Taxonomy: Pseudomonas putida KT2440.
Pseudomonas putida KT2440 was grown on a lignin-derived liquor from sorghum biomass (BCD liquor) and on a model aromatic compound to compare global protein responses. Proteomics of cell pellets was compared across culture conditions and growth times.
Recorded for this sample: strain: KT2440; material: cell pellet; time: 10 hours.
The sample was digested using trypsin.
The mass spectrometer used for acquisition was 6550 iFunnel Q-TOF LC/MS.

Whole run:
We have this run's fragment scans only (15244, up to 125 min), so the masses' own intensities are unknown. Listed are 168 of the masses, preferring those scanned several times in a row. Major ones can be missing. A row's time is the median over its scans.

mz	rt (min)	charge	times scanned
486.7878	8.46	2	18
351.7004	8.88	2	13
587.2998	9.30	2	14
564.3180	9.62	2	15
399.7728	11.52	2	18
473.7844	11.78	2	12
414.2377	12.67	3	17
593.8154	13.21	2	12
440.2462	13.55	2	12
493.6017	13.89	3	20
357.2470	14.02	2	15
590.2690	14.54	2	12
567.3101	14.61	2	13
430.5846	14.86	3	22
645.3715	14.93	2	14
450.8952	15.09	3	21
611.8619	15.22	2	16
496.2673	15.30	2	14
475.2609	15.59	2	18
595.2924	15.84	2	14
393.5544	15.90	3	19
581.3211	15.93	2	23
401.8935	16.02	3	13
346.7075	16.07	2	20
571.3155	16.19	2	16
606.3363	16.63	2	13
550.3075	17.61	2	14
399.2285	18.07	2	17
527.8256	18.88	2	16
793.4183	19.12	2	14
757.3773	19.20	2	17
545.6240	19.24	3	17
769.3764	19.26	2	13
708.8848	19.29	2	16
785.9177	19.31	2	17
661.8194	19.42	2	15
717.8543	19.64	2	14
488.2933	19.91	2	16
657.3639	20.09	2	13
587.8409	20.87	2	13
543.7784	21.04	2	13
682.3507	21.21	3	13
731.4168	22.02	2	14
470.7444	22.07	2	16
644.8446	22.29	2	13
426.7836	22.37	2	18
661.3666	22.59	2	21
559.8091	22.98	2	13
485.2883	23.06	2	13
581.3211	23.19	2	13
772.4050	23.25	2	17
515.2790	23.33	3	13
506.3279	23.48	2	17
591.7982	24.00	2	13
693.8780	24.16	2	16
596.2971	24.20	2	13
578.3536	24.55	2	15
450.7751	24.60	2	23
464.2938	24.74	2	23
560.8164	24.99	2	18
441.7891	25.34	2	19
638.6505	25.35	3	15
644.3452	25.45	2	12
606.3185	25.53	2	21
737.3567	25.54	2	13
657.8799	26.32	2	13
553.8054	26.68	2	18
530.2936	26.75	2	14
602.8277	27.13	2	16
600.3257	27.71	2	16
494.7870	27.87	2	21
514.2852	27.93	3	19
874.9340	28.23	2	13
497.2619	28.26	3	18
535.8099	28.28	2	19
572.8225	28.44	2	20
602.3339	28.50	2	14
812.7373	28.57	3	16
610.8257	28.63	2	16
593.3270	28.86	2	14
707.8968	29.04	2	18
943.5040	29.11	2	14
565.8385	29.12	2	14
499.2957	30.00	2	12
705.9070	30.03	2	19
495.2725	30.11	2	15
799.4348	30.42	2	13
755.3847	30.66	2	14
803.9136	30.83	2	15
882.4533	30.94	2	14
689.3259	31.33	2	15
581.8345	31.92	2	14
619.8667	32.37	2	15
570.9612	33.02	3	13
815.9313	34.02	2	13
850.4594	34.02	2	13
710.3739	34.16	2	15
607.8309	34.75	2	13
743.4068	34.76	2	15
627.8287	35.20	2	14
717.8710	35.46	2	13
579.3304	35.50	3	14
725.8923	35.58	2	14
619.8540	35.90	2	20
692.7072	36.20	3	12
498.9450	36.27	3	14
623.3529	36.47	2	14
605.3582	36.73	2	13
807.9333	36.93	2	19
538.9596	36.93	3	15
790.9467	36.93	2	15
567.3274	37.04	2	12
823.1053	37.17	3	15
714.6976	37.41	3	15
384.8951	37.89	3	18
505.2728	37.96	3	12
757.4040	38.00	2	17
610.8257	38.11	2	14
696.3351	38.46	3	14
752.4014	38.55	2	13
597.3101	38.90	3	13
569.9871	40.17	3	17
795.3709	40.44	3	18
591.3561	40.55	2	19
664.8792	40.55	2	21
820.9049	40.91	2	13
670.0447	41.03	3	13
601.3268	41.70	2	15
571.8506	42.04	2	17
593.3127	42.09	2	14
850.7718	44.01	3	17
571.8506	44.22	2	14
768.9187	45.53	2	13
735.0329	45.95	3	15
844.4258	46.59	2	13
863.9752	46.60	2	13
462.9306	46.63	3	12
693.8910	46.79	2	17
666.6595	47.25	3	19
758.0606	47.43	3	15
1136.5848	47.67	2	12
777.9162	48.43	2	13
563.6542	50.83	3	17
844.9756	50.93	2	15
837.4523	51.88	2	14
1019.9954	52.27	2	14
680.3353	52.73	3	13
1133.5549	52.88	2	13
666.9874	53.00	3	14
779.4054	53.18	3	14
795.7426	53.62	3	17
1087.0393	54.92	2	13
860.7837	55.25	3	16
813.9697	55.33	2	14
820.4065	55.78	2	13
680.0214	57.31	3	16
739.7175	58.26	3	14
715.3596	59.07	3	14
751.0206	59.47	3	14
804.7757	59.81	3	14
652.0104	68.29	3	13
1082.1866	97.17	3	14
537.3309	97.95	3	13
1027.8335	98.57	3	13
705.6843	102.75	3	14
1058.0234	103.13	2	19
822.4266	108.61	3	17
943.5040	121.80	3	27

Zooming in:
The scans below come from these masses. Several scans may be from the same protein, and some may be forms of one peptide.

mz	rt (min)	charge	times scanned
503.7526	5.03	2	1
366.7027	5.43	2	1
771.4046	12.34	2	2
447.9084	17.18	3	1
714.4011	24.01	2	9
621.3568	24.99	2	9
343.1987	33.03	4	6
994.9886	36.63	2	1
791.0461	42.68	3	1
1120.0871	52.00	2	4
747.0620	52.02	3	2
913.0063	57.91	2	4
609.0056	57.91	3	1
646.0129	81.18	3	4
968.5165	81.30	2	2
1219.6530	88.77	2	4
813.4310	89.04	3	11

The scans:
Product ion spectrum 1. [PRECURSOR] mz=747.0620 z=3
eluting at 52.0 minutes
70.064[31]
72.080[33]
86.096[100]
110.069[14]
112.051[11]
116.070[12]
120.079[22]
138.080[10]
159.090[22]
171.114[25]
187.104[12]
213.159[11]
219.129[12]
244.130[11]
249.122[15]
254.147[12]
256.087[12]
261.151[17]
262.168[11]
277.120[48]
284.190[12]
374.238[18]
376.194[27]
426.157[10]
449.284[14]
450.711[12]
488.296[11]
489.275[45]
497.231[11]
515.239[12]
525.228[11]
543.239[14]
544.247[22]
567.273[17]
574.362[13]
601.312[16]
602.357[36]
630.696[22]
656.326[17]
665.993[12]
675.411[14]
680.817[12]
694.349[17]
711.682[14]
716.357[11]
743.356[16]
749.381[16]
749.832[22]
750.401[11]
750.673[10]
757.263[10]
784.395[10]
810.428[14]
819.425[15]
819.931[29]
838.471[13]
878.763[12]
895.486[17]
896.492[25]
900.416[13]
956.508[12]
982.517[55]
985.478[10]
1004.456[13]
Peaks accounted for: 70.064 Imm-P, 72.080 Imm-V, 86.096 Imm-L/I, 120.079 Imm-F, 213.159 int(VL), 244.130 y2-17, 249.122 a2, 261.151 y2, 277.120 b2, 374.238 y3, 376.194 b3, 489.275 b4, 543.239 int(PSDGSV), 574.362 y5, 602.357 b5, 675.411 y6, 810.428 y16-18(2+), 819.425 y16(2+), 819.931 y16(2+) M+1, 838.471 y7, 895.486 y8, 982.517 y9
Assignment: FEVLIPSDGSVISGYTTVINK
Assignment confidence: 99%
Not ruled out: none
Source protein: ABC transporter, periplasmic binding protein (PP_1726, Q88M48)

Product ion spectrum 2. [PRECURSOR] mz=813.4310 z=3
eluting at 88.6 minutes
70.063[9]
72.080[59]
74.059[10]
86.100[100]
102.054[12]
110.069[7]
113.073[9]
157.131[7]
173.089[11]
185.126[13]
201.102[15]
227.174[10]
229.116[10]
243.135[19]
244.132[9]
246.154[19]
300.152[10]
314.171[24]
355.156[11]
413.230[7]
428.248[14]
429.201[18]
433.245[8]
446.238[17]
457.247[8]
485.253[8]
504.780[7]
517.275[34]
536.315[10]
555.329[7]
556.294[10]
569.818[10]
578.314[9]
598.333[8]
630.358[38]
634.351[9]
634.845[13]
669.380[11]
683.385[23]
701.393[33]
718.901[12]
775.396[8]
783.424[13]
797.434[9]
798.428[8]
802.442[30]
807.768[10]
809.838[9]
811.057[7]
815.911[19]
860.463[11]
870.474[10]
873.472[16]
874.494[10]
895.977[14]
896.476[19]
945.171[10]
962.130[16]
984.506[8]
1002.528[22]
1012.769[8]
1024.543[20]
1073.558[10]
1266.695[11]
Peaks accounted for: 72.080 Imm-V, 74.059 Imm-T, 102.054 Imm-E, 227.174 int(LL), 243.135 b2, 246.154 y2, 314.171 b3, 429.201 int(EVAE), 446.238 y4, 517.275 y5, 556.294 b5, 578.314 y12-17(2+), 630.358 y6, 669.380 b6, 683.385 y7-18, 701.393 y7, 797.434 b7, 802.442 y8, 807.768 precursor-17(3+), 873.472 y9, 984.506 y10-18, 1002.528 y10, 1073.558 y11, 1266.695 b11
Assignment: IEALELQNLLEVAEATAIAAEAR
Assignment confidence: 90%
Not ruled out: none
Source protein: Succinate dehydrogenase flavoprotein subunit (sdhA, Q88FA7)

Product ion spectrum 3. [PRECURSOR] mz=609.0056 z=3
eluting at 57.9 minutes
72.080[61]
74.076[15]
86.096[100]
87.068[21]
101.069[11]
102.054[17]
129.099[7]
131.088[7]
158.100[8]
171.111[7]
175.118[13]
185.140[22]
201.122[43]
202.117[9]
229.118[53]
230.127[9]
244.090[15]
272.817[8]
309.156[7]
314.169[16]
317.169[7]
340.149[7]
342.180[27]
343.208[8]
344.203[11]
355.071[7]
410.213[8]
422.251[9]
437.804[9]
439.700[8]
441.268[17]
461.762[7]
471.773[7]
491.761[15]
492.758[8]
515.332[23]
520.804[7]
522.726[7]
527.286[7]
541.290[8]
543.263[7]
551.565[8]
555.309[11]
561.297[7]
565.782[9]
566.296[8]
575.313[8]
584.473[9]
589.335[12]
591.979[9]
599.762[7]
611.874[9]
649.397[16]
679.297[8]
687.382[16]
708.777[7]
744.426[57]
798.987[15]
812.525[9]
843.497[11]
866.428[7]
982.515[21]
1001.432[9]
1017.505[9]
Peaks accounted for: 72.080 Imm-V, 86.096 Imm-L/I, 101.069 Imm-Q, 102.054 Imm-E, 171.111 int(GL), 201.122 a2, 229.118 b2, 244.090 int(NE), 344.203 y6(2+), 422.251 y8(2+), 441.268 b4, 555.309 b5, 744.426 y7, 843.497 y8, 982.515 b9
Assignment: DLLVNLANEVGLQDAIK
Assignment confidence: 90%
Not ruled out: none
Source protein: Glucose-6-phosphate isomerase 1 (pgi1, Q88LW9) (or a close relative)

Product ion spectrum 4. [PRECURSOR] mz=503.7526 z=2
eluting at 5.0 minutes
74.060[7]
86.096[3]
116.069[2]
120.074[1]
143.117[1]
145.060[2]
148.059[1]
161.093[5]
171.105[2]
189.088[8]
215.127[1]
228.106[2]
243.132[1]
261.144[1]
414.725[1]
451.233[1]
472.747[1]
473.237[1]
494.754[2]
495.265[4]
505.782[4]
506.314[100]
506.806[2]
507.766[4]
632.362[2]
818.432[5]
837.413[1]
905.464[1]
Peaks accounted for: 74.060 a1, 86.096 Imm-L/I, 161.093 a2, 189.088 b2, 494.754 precursor-18(2+), 632.362 y6, 818.432 y8, 905.464 y9
Assignment: TSGEDVASLK
Assignment confidence: 90%
Not ruled out: none
Source protein: Succinate dehydrogenase flavoprotein subunit (sdhA, Q88FA7)

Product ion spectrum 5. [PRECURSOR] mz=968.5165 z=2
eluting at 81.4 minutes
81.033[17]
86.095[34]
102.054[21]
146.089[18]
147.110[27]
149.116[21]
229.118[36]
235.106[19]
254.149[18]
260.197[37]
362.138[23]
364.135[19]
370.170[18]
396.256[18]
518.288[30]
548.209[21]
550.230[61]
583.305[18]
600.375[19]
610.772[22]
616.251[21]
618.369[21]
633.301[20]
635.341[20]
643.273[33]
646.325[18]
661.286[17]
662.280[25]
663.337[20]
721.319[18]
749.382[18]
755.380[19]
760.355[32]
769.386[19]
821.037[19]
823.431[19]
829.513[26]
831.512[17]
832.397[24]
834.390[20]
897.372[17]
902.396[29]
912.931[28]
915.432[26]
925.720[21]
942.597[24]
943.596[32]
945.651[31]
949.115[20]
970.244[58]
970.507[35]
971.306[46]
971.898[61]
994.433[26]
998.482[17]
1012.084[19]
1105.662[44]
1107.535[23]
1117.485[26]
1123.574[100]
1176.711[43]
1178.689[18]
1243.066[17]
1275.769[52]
Peaks accounted for: 86.095 Imm-L/I, 102.054 Imm-E, 260.197 y2, 362.138 b3, 643.273 b6-18, 661.286 b6, 760.355 b7, 829.513 y8, 942.597 y9, 1105.662 y10, 1107.535 b10, 1275.769 y12
Assignment: TEMDALVAYLQVLGTAIK
Assignment confidence: 75%
Not ruled out: none
Source protein: Cytochrome c oxidase subunit, cbb3-type (ccoO-I, Q88F48), if the peptide is right

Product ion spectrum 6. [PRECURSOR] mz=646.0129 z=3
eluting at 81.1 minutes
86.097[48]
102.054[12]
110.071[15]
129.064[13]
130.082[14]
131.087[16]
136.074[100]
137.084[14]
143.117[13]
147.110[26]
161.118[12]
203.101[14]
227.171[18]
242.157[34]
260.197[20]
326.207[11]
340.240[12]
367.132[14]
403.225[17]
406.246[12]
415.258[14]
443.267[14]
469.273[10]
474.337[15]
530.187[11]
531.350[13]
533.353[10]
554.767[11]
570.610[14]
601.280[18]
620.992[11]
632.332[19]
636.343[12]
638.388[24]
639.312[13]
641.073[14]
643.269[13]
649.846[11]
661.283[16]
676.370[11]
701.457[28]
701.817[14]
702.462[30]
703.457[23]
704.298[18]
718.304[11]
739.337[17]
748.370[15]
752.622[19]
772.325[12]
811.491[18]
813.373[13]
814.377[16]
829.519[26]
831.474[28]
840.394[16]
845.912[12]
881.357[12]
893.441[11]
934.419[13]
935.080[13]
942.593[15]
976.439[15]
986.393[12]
Peaks accounted for: 86.097 Imm-L/I, 102.054 Imm-E, 136.074 Imm-Y, 203.101 a2, 260.197 y2, 415.258 y8(2+), 474.337 y4, 530.187 b5-18, 531.350 y5, 638.388 y12(2+), 643.269 b6-18, 661.283 b6, 701.457 y7, 811.491 y8-18, 813.373 b8-18, 829.519 y8, 942.593 y9, 976.439 b9-18
Assignment: TEMDAIVAYLQGLGTIIK
Assignment confidence: 30%
Not ruled out: TEMDALVAYLQGLGTIIK, 30%; TEMDALVAYLQGLGTLIK, 30%
The I/L forms fit the peaks equally well.
Source protein: Cytochrome c oxidase subunit, cbb3-type (ccoO-II, Q88F43)

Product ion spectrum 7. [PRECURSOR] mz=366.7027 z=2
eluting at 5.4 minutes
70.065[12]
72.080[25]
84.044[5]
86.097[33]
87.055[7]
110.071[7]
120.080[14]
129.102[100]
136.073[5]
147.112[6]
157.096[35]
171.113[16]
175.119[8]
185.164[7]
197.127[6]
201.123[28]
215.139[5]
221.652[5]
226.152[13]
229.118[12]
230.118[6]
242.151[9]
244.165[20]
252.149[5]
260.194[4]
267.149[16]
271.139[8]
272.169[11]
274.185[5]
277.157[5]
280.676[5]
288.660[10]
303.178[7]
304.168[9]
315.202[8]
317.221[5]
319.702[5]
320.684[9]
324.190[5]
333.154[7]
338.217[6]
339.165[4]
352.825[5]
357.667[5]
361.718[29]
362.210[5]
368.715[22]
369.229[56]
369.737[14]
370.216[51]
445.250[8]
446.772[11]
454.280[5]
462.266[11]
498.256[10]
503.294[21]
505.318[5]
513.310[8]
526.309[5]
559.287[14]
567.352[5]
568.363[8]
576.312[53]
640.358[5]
Peaks accounted for: 70.065 Imm-P, 72.080 Imm-V, 87.055 Imm-N, 120.080 Imm-F, 129.102 a2, 147.112 y1, 157.096 b2, 226.152 y2-18, 244.165 y2, 271.139 b3, 288.660 y5(2+), 315.202 y3, 333.154 int(NFA), 462.266 y4, 559.287 y5-17, 576.312 y5
Assignment: GVNFAPK
Assignment confidence: 98%
Not ruled out: none
Source protein: Succinate dehydrogenase flavoprotein subunit (sdhA, Q88FA7)

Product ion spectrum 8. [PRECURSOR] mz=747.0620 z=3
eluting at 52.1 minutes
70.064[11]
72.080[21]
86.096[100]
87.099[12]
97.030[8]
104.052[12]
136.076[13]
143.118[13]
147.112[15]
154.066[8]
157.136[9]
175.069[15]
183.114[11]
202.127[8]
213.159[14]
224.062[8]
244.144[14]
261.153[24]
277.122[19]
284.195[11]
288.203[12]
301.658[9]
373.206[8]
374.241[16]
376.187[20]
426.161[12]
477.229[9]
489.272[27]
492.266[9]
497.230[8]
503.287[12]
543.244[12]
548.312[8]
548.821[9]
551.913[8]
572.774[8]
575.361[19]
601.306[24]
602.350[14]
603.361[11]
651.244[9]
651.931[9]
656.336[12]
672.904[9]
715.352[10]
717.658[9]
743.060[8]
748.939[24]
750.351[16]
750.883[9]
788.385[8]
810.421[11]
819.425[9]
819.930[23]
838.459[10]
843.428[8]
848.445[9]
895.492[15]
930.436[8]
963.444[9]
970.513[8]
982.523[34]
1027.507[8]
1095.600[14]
Same precursor as scan 1 and at about the same time. The peaks in common include that scan's b4, b5, y2, y3, y7, y8, y9 and y16(2+).
Peaks accounted for: 70.064 Imm-P, 72.080 Imm-V, 86.096 Imm-L/I, 87.099 Imm-L/I M+1, 136.076 Imm-Y, 147.112 y1, 213.159 int(VL), 261.153 y2, 277.122 b2, 374.241 y3, 376.187 b3, 489.272 b4, 543.244 int(PSDGSV), 548.312 y10(2+), 602.350 b5, 810.421 y16-18(2+), 819.425 y16(2+), 838.459 y7, 895.492 y8, 982.523 y9, 1027.507 b10-18, 1095.600 y10
Assignment: FEVLIPSDGSVISGYTTVINK
Assignment confidence: 99%
Not ruled out: none
Source protein: ABC transporter, periplasmic binding protein (PP_1726, Q88M48)

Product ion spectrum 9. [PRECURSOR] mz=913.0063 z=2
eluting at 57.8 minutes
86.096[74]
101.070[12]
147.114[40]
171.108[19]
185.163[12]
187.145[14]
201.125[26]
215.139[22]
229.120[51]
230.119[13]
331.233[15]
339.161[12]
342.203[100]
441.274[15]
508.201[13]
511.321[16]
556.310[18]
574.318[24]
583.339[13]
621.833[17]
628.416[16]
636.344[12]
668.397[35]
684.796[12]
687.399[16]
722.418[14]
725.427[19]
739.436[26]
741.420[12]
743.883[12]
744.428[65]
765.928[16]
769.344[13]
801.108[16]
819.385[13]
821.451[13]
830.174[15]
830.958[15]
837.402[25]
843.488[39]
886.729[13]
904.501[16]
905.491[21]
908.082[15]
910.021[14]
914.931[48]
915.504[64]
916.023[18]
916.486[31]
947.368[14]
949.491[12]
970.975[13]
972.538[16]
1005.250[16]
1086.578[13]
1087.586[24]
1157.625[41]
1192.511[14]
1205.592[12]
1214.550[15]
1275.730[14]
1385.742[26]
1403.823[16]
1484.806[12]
The same neutral mass as scan 3, at another charge and at about the same time. Recurring here: scan 3's b2, b4, y7 and y8.
Peaks accounted for: 86.096 Imm-L/I, 101.070 Imm-Q, 147.114 y1, 201.125 a2, 229.120 b2, 331.233 y3, 342.203 b3, 441.274 b4, 556.310 y5-18, 574.318 y5, 668.397 b6, 687.399 y6, 722.418 b7-17, 739.436 b7, 744.428 y7, 843.488 y8, 904.501 precursor-17(2+), 972.538 y9, 1086.578 y10, 1157.625 y11
Assignment: DLLVNLANEVGLQDAIK
Assignment confidence: 90%
Not ruled out: none
Source protein: Glucose-6-phosphate isomerase 1 (pgi1, Q88LW9) (or a close relative)

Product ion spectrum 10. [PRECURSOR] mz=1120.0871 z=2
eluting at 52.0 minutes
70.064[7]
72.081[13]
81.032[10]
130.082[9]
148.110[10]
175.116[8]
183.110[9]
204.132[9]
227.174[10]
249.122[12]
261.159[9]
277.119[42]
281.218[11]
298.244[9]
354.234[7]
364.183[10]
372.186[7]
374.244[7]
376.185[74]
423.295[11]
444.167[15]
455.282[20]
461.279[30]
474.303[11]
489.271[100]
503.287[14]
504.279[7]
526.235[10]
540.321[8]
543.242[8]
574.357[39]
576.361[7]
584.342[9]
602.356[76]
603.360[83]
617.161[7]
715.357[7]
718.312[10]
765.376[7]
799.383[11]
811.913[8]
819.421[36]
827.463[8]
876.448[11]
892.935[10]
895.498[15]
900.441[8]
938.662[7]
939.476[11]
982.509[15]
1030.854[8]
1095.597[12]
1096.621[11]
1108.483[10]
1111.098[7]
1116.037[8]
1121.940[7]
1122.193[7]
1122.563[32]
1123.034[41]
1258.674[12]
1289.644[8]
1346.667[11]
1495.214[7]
Same neutral mass as scan 1, in a different charge state and at about the same time. The peaks in common include that scan's b4, b5, y2, y3, y5, y8, y9 and y16(2+).
Peaks accounted for: 70.064 Imm-P, 72.081 Imm-V, 227.174 int(LI), 249.122 a2, 261.159 y2, 277.119 b2, 374.244 y3, 376.185 b3, 423.295 int(VLIP), 461.279 a4, 489.271 b4, 543.242 int(PSDGSV), 574.357 y5, 584.342 b5-18, 602.356 b5, 819.421 y16(2+), 895.498 y8, 982.509 y9, 1095.597 y10, 1111.098 precursor-18(2+)
Assignment: FEVLIPSDGSVISGYTTVINK
Assignment confidence: 99%
Not ruled out: none
Source protein: ABC transporter, periplasmic binding protein (PP_1726, Q88M48)

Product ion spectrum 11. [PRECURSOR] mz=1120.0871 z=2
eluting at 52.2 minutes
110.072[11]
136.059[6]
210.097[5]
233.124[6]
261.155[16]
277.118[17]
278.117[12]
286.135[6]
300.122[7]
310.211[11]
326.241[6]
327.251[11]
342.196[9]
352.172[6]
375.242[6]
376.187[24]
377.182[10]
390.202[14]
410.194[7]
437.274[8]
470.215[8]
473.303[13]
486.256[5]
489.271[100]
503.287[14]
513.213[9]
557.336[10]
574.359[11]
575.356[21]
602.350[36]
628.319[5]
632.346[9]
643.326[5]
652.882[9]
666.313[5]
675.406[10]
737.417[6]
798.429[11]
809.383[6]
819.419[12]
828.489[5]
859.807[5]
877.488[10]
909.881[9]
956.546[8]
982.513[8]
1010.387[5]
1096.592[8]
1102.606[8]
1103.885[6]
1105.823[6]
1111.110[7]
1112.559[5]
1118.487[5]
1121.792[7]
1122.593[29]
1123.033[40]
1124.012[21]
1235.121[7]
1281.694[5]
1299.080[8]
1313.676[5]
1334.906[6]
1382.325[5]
Same precursor as scan 10 and at about the same time. Shared peaks include scan 10's b2, b3, b4, b5, y2, y5, y9 and y16(2+).
Peaks accounted for: 261.155 y2, 277.118 b2, 326.241 int(VLI), 376.187 b3, 473.303 y4, 489.271 b4, 557.336 y5-17, 574.359 y5, 602.350 b5, 632.346 y12-18(2+), 675.406 y6, 819.419 y16(2+), 877.488 y8-18, 982.513 y9, 1111.110 precursor-18(2+), 1281.694 y12
Assignment: FEVLIPSDGSVISGYTTVINK
Assignment confidence: 99%
Not ruled out: none
Source protein: ABC transporter, periplasmic binding protein (PP_1726, Q88M48)

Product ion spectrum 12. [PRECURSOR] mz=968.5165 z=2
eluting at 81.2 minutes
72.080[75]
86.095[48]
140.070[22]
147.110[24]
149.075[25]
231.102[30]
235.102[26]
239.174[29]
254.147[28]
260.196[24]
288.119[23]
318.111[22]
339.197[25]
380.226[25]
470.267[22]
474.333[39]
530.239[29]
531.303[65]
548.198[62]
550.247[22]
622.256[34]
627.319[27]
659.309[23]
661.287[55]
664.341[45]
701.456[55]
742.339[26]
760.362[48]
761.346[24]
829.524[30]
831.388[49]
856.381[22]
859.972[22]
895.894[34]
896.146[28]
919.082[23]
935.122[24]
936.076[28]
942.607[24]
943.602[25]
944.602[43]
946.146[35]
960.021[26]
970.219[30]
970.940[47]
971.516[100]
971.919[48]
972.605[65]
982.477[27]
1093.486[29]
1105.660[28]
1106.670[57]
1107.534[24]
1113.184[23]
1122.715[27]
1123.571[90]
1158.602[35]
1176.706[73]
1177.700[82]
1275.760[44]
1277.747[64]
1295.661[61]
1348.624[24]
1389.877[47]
Peaks accounted for: 72.080 Imm-V, 86.095 Imm-L/I, 147.110 y1, 260.196 y2, 318.111 int(MDA), 548.198 b5, 661.287 b6, 701.456 y7, 742.339 b7-18, 760.362 b7, 829.524 y8, 831.388 b8, 942.607 y9, 943.602 y9 M+1, 960.021 precursor-17(2+), 1105.660 y10, 1107.534 b10, 1176.706 y11, 1177.700 y11 M+1, 1275.760 y12
Assignment: TEMDALVAYLQVLGTAIK
Assignment confidence: 60%
Not ruled out: TEMDAIVAYLQGLGTIIK, 10%; TEMDALVAYLQGLGTIIK, 10%; TEMDALVAYLQGLGTLIK, 10%
Source protein: Cytochrome c oxidase subunit, cbb3-type (ccoO-I, Q88F48), if the peptide is right

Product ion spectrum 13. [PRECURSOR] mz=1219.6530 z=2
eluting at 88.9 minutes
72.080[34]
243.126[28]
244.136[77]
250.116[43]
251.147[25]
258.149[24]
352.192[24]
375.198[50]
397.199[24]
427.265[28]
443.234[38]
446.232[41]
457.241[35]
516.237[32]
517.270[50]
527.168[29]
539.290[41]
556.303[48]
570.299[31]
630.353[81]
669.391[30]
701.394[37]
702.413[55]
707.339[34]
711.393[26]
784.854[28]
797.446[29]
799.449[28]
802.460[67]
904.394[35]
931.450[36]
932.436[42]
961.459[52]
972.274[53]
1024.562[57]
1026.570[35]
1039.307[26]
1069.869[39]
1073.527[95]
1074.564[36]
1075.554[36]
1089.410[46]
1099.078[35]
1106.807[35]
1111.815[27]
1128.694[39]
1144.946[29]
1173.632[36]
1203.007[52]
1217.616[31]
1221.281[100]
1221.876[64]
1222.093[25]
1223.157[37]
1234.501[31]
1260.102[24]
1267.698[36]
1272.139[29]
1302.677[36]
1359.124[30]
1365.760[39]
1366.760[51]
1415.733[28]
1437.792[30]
Same neutral mass as scan 2, at another charge and at about the same time. Shared peaks include scan 2's b5, b6, b7, y4, y5, y6 and y7.
Peaks accounted for: 72.080 Imm-V, 375.198 y3, 446.232 y4, 517.270 y5, 556.303 b5, 630.353 y6, 669.391 b6, 701.394 y7, 797.446 b7, 1024.562 b9, 1365.760 b12, 1366.760 b12 M+1
Assignment: IEALELQNLLEVAEATAIAAEAR
Assignment confidence: 90%
Not ruled out: none
Source protein: Succinate dehydrogenase flavoprotein subunit (sdhA, Q88FA7)

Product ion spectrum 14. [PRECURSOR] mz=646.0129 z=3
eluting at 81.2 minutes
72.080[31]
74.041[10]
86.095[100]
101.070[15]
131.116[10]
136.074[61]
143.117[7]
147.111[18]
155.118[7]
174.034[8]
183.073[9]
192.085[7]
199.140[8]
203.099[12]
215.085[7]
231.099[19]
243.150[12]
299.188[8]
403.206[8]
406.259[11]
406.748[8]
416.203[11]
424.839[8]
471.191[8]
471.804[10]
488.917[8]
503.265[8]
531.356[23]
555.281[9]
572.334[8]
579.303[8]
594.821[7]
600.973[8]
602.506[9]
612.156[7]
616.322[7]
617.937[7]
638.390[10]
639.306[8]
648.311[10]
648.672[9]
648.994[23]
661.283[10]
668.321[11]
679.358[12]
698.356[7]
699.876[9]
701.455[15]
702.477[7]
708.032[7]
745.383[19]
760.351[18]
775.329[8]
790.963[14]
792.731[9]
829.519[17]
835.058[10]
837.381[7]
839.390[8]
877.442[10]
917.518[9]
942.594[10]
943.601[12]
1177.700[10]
Peaks accounted for: 72.080 Imm-V, 86.095 Imm-L/I, 101.070 Imm-Q, 136.074 Imm-Y, 147.111 y1, 203.099 a2, 231.099 b2, 406.259 y8-18(2+), 406.748 y8-17(2+), 471.804 y9(2+), 531.356 y5, 638.390 y12(2+), 661.283 b6, 701.455 y7, 760.351 b7, 829.519 y8, 942.594 y9, 943.601 y9 M+1
Assignment: TEMDAIVAYLQGLGTIIK
Assignment confidence: 25%
Not ruled out: TEMDALVAYLQGLGTIIK, 25%; TEMDALVAYLQGLGTLIK, 25%; TEMDALVAYLQVLGTAIK, 15%
Source protein: Cytochrome c oxidase subunit, cbb3-type (ccoO-II, Q88F43), if the peptide is right

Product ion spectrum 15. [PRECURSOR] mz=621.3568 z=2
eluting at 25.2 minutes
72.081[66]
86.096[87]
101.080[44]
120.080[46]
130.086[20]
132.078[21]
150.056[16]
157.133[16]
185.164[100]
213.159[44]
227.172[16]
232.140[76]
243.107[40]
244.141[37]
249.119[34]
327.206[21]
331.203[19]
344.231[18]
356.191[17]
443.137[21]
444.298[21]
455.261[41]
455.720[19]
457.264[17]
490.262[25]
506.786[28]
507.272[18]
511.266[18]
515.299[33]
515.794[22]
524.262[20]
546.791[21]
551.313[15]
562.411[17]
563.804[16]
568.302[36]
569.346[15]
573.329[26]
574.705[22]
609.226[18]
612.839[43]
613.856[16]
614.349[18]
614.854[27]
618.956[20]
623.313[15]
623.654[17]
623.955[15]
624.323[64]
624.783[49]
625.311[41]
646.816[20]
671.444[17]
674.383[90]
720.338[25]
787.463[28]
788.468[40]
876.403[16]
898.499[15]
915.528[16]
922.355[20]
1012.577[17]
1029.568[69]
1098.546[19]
Peaks accounted for: 72.081 Imm-V, 86.096 Imm-L/I, 185.164 a2, 213.159 b2, 232.140 y2, 243.107 int(NQ), 327.206 b3, 331.203 y3, 356.191 int(LNQ), 444.298 y4, 455.261 b4, 457.264 int(ITEL), 551.313 b5-17, 573.329 y5, 612.839 precursor-17(2+), 674.383 y6, 787.463 y7, 898.499 y8-17, 915.528 y8, 1029.568 y9
Assignment: VLNQITELVGR
Assignment confidence: 99%
Not ruled out: none
Source protein: Glucose-6-phosphate isomerase 1 (pgi1, Q88LW9) (or a close relative)

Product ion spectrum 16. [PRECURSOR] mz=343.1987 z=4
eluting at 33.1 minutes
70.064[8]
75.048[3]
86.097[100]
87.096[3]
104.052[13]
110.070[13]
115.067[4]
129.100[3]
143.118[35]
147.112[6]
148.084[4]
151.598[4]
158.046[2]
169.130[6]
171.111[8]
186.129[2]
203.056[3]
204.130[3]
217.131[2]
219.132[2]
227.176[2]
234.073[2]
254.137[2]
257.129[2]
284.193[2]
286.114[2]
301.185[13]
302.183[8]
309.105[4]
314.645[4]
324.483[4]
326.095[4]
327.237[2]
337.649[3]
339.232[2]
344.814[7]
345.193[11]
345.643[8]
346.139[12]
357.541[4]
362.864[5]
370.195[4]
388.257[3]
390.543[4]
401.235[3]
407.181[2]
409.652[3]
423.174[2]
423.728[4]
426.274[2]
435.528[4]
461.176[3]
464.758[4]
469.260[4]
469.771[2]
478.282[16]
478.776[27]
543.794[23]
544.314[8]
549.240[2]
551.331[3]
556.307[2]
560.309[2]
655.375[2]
Peaks accounted for: 70.064 Imm-P, 86.097 Imm-L/I, 104.052 Imm-M, 110.070 Imm-H, 129.100 y1-18, 143.118 a2, 147.112 y1, 171.111 b2, 204.130 y2, 284.193 b3, 301.185 y3, 362.864 y10(3+), 401.235 y7(2+), 423.174 int(MPGH), 469.771 y9-17(2+), 478.282 y9(2+), 543.794 y10(2+), 551.331 y5
Assignment: IGIMPGHIHLPGK
Assignment confidence: 99%
Not ruled out: none
Source protein: Succinate--CoA ligase [ADP-forming] subunit alpha (sucD, Q88FB3)

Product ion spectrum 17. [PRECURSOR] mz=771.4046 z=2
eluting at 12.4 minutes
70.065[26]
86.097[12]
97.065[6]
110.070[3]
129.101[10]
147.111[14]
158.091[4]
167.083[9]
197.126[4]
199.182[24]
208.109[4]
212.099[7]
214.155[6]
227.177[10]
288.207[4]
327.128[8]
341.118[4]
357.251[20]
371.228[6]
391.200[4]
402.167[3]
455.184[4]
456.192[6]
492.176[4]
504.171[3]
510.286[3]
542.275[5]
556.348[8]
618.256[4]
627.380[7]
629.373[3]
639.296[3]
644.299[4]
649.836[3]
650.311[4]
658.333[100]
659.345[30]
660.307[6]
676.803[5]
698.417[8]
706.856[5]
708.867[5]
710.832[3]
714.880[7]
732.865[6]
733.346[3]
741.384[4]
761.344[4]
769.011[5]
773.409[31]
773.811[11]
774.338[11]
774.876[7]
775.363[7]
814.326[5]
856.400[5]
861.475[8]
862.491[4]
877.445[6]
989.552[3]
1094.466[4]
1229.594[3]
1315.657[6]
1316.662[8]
Peaks accounted for: 70.065 Imm-P, 86.097 Imm-L/I, 129.101 y1-18, 147.111 y1, 199.182 a2, 227.177 b2, 327.128 int(PND), 357.251 y3, 455.184 int(PNDQ), 556.348 y5, 627.380 y6, 658.333 y12(2+), 698.417 y7, 714.880 y13(2+), 861.475 y8, 989.552 y9, 1315.657 y12, 1316.662 y12 M+1
Assignment: LLPNDQYAAAQPIK
Assignment confidence: 90%
Not ruled out: none
Source protein: ABC transporter, periplasmic binding protein (PP_1726, Q88M48)

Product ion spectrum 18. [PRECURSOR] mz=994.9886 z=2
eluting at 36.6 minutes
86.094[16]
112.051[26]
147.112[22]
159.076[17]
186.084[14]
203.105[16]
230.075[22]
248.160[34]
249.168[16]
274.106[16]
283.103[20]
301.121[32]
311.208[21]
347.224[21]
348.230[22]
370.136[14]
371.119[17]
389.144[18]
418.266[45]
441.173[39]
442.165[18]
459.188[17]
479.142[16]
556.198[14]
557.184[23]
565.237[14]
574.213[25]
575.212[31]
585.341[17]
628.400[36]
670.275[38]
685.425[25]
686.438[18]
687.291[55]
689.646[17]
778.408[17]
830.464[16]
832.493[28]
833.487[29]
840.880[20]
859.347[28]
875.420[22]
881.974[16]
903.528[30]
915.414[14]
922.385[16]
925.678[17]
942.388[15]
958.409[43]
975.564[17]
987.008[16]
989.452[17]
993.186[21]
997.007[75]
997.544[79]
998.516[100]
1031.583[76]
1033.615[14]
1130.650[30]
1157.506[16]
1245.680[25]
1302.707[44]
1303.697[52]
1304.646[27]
Peaks accounted for: 86.094 Imm-L/I, 147.112 y1, 159.076 int(AS), 230.075 b2, 248.160 y2, 283.103 b3-18, 347.224 y3, 370.136 b4-18, 371.119 b4-17, 418.266 y4, 441.173 b5-18, 442.165 b5-17, 459.188 b5, 556.198 b6-18, 557.184 b6-17, 574.213 b6, 628.400 y6, 670.275 b7-17, 685.425 y7, 687.291 b7, 832.493 y8, 859.347 b9, 903.528 y9, 958.409 b10, 1031.583 y11, 1130.650 y12, 1157.506 b13, 1245.680 y13, 1302.707 y14
Assignment: DNASADIGDVGAAFGPIAVTK
Assignment confidence: 99%
Not ruled out: none
Source protein: ABC transporter, periplasmic binding protein (PP_1726, Q88M48)

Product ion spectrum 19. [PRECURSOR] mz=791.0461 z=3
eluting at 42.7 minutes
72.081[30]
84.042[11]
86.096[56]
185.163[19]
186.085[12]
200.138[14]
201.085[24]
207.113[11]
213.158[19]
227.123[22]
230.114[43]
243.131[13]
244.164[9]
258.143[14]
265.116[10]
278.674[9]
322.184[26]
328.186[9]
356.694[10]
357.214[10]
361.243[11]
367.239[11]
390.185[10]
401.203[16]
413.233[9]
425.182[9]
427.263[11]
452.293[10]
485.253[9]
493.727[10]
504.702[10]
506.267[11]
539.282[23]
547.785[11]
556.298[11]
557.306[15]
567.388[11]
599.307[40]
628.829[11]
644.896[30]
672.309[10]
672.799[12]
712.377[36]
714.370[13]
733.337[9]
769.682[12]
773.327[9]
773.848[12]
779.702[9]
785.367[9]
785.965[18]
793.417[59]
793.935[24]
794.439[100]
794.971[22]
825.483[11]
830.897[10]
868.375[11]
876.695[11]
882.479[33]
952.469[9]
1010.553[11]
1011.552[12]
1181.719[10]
Peaks accounted for: 72.081 Imm-V, 86.096 Imm-L/I, 185.163 a2, 213.158 b2, 243.131 y3(2+), 258.143 int(GSL), 322.184 y2, 356.694 y5(2+), 357.214 b4, 413.233 y6(2+), 425.182 int(NYF), 452.293 b5-18, 485.253 y3, 547.785 y9-17(2+), 556.298 y9(2+), 712.377 y5, 714.370 b7, 785.367 precursor-17(3+), 882.479 y7, 1010.553 y8, 1011.552 y8 M+1
Assignment: LVGSLEDSAEDGSTQGLINYFR
Assignment confidence: 65%
Not ruled out: IVGSLEDSAEDGSTQGLINYFR, 25%
The I/L forms fit the peaks equally well.
Source protein: Glucose-6-phosphate isomerase 1 (pgi1, Q88LW9) (or a close relative)

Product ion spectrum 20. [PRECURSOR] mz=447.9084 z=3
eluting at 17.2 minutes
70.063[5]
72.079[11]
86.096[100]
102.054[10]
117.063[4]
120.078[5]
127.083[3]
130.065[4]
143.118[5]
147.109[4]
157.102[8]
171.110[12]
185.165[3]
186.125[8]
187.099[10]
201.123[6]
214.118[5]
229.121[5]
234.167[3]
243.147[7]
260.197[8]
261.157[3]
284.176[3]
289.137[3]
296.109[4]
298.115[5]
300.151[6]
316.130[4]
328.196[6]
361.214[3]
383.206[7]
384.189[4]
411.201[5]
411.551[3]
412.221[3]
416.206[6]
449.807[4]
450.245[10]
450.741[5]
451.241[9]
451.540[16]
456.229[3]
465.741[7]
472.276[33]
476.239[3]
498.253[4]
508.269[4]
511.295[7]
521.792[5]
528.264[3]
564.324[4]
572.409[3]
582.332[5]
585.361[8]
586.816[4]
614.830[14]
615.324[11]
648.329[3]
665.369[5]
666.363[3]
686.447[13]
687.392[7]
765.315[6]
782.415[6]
Peaks accounted for: 72.079 Imm-V, 86.096 Imm-L/I, 102.054 Imm-E, 120.078 Imm-F, 143.118 a2, 171.110 b2, 284.176 y2, 300.151 b3, 511.295 y4, 521.792 y9(2+), 582.332 y5, 614.830 y11(2+), 782.415 y7
Assignment: LGELFAEAVQHK
Assignment confidence: 99%
Not ruled out: none
Source protein: Putative NAD(P)H nitroreductase (PP_4506, Q88EF9)

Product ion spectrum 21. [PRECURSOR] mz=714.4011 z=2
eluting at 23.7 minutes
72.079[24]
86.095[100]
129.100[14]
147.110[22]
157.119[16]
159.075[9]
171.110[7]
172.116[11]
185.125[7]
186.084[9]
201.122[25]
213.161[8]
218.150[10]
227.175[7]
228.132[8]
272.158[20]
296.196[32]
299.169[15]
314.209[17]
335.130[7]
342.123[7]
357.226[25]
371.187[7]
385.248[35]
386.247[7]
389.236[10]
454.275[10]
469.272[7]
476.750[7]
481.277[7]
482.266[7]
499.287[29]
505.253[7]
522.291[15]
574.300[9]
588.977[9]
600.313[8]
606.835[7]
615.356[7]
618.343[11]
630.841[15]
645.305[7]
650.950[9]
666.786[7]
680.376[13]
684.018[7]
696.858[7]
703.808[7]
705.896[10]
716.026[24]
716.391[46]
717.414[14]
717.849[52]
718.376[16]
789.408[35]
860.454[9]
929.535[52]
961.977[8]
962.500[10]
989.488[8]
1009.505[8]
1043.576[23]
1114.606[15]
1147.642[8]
Peaks accounted for: 86.095 Imm-L/I, 201.122 b2, 272.158 int(SLA), 296.196 b3-18, 299.169 int(LAN), 314.209 b3, 385.248 b4, 389.236 y3, 481.277 b5-18, 482.266 b5-17, 499.287 b5, 522.291 y9(2+), 618.343 y5, 705.896 precursor-17(2+), 929.535 y8, 1043.576 y9, 1114.606 y10
Assignment: LSLANPTIQTLEK
Assignment confidence: 75%
Not ruled out: LSLANPTIQTIEK, 25%
The I/L forms fit the peaks equally well.
Source protein: ABC transporter, periplasmic binding protein (PP_1726, Q88M48)

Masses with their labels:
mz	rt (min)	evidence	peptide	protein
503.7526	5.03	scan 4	TSGEDVASLK	sdhA
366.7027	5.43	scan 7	GVNFAPK	sdhA
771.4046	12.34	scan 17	LLPNDQYAAAQPIK	ABC transporter, periplasmic binding protein (Q88M48)
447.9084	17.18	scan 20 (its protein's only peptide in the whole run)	LGELFAEAVQHK	Putative NAD(P)H nitroreductase (Q88EF9) (rests on one peptide)
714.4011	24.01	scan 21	LSLANPTIQTLEK (I or L uncertain)	ABC transporter, periplasmic binding protein (Q88M48)
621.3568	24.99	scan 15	VLNQITELVGR	pgi1 (or a close relative)
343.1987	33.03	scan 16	IGIMPGHIHLPGK	sucD
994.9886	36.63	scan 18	DNASADIGDVGAAFGPIAVTK	ABC transporter, periplasmic binding protein (Q88M48)
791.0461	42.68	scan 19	LVGSLEDSAEDGSTQGLINYFR (I or L uncertain)	pgi1 (or a close relative)
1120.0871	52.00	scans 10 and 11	FEVLIPSDGSVISGYTTVINK	ABC transporter, periplasmic binding protein (Q88M48)
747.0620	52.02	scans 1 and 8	FEVLIPSDGSVISGYTTVINK	ABC transporter, periplasmic binding protein (Q88M48)
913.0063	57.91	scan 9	DLLVNLANEVGLQDAIK	pgi1 (or a close relative)
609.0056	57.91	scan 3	DLLVNLANEVGLQDAIK	pgi1 (or a close relative)
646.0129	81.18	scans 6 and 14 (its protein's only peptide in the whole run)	TEMDAIVAYLQGLGTIIK (I or L uncertain)	ccoO-II (rests on one peptide)
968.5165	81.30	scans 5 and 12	TEMDALVAYLQVLGTAIK (uncertain)	ccoO-I, if the peptide is right
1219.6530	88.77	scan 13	IEALELQNLLEVAEATAIAAEAR	sdhA
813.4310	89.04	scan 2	IEALELQNLLEVAEATAIAAEAR	sdhA

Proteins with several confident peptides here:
- Scans 1, 8, 10, 11, 17, 18 and 21: 4 peptides of ABC transporter, periplasmic binding protein (PP_1726, Q88M48). These scans cover residues 86-106, 212-224, 249-269 and 316-329 of its 354 residues.
- Scans 2, 4, 7 and 13: 3 peptides of Succinate dehydrogenase flavoprotein subunit (sdhA, Q88FA7). These scans cover residues 453-462, 513-535 and 572-578 of its 590 residues.
- Scans 3, 9, 15 and 19: 3 peptides of Glucose-6-phosphate isomerase 1 (pgi1, Q88LW9). These scans cover residues 67-83, 126-136 and 528-549 of its 554 residues. Each could also come from a close relative.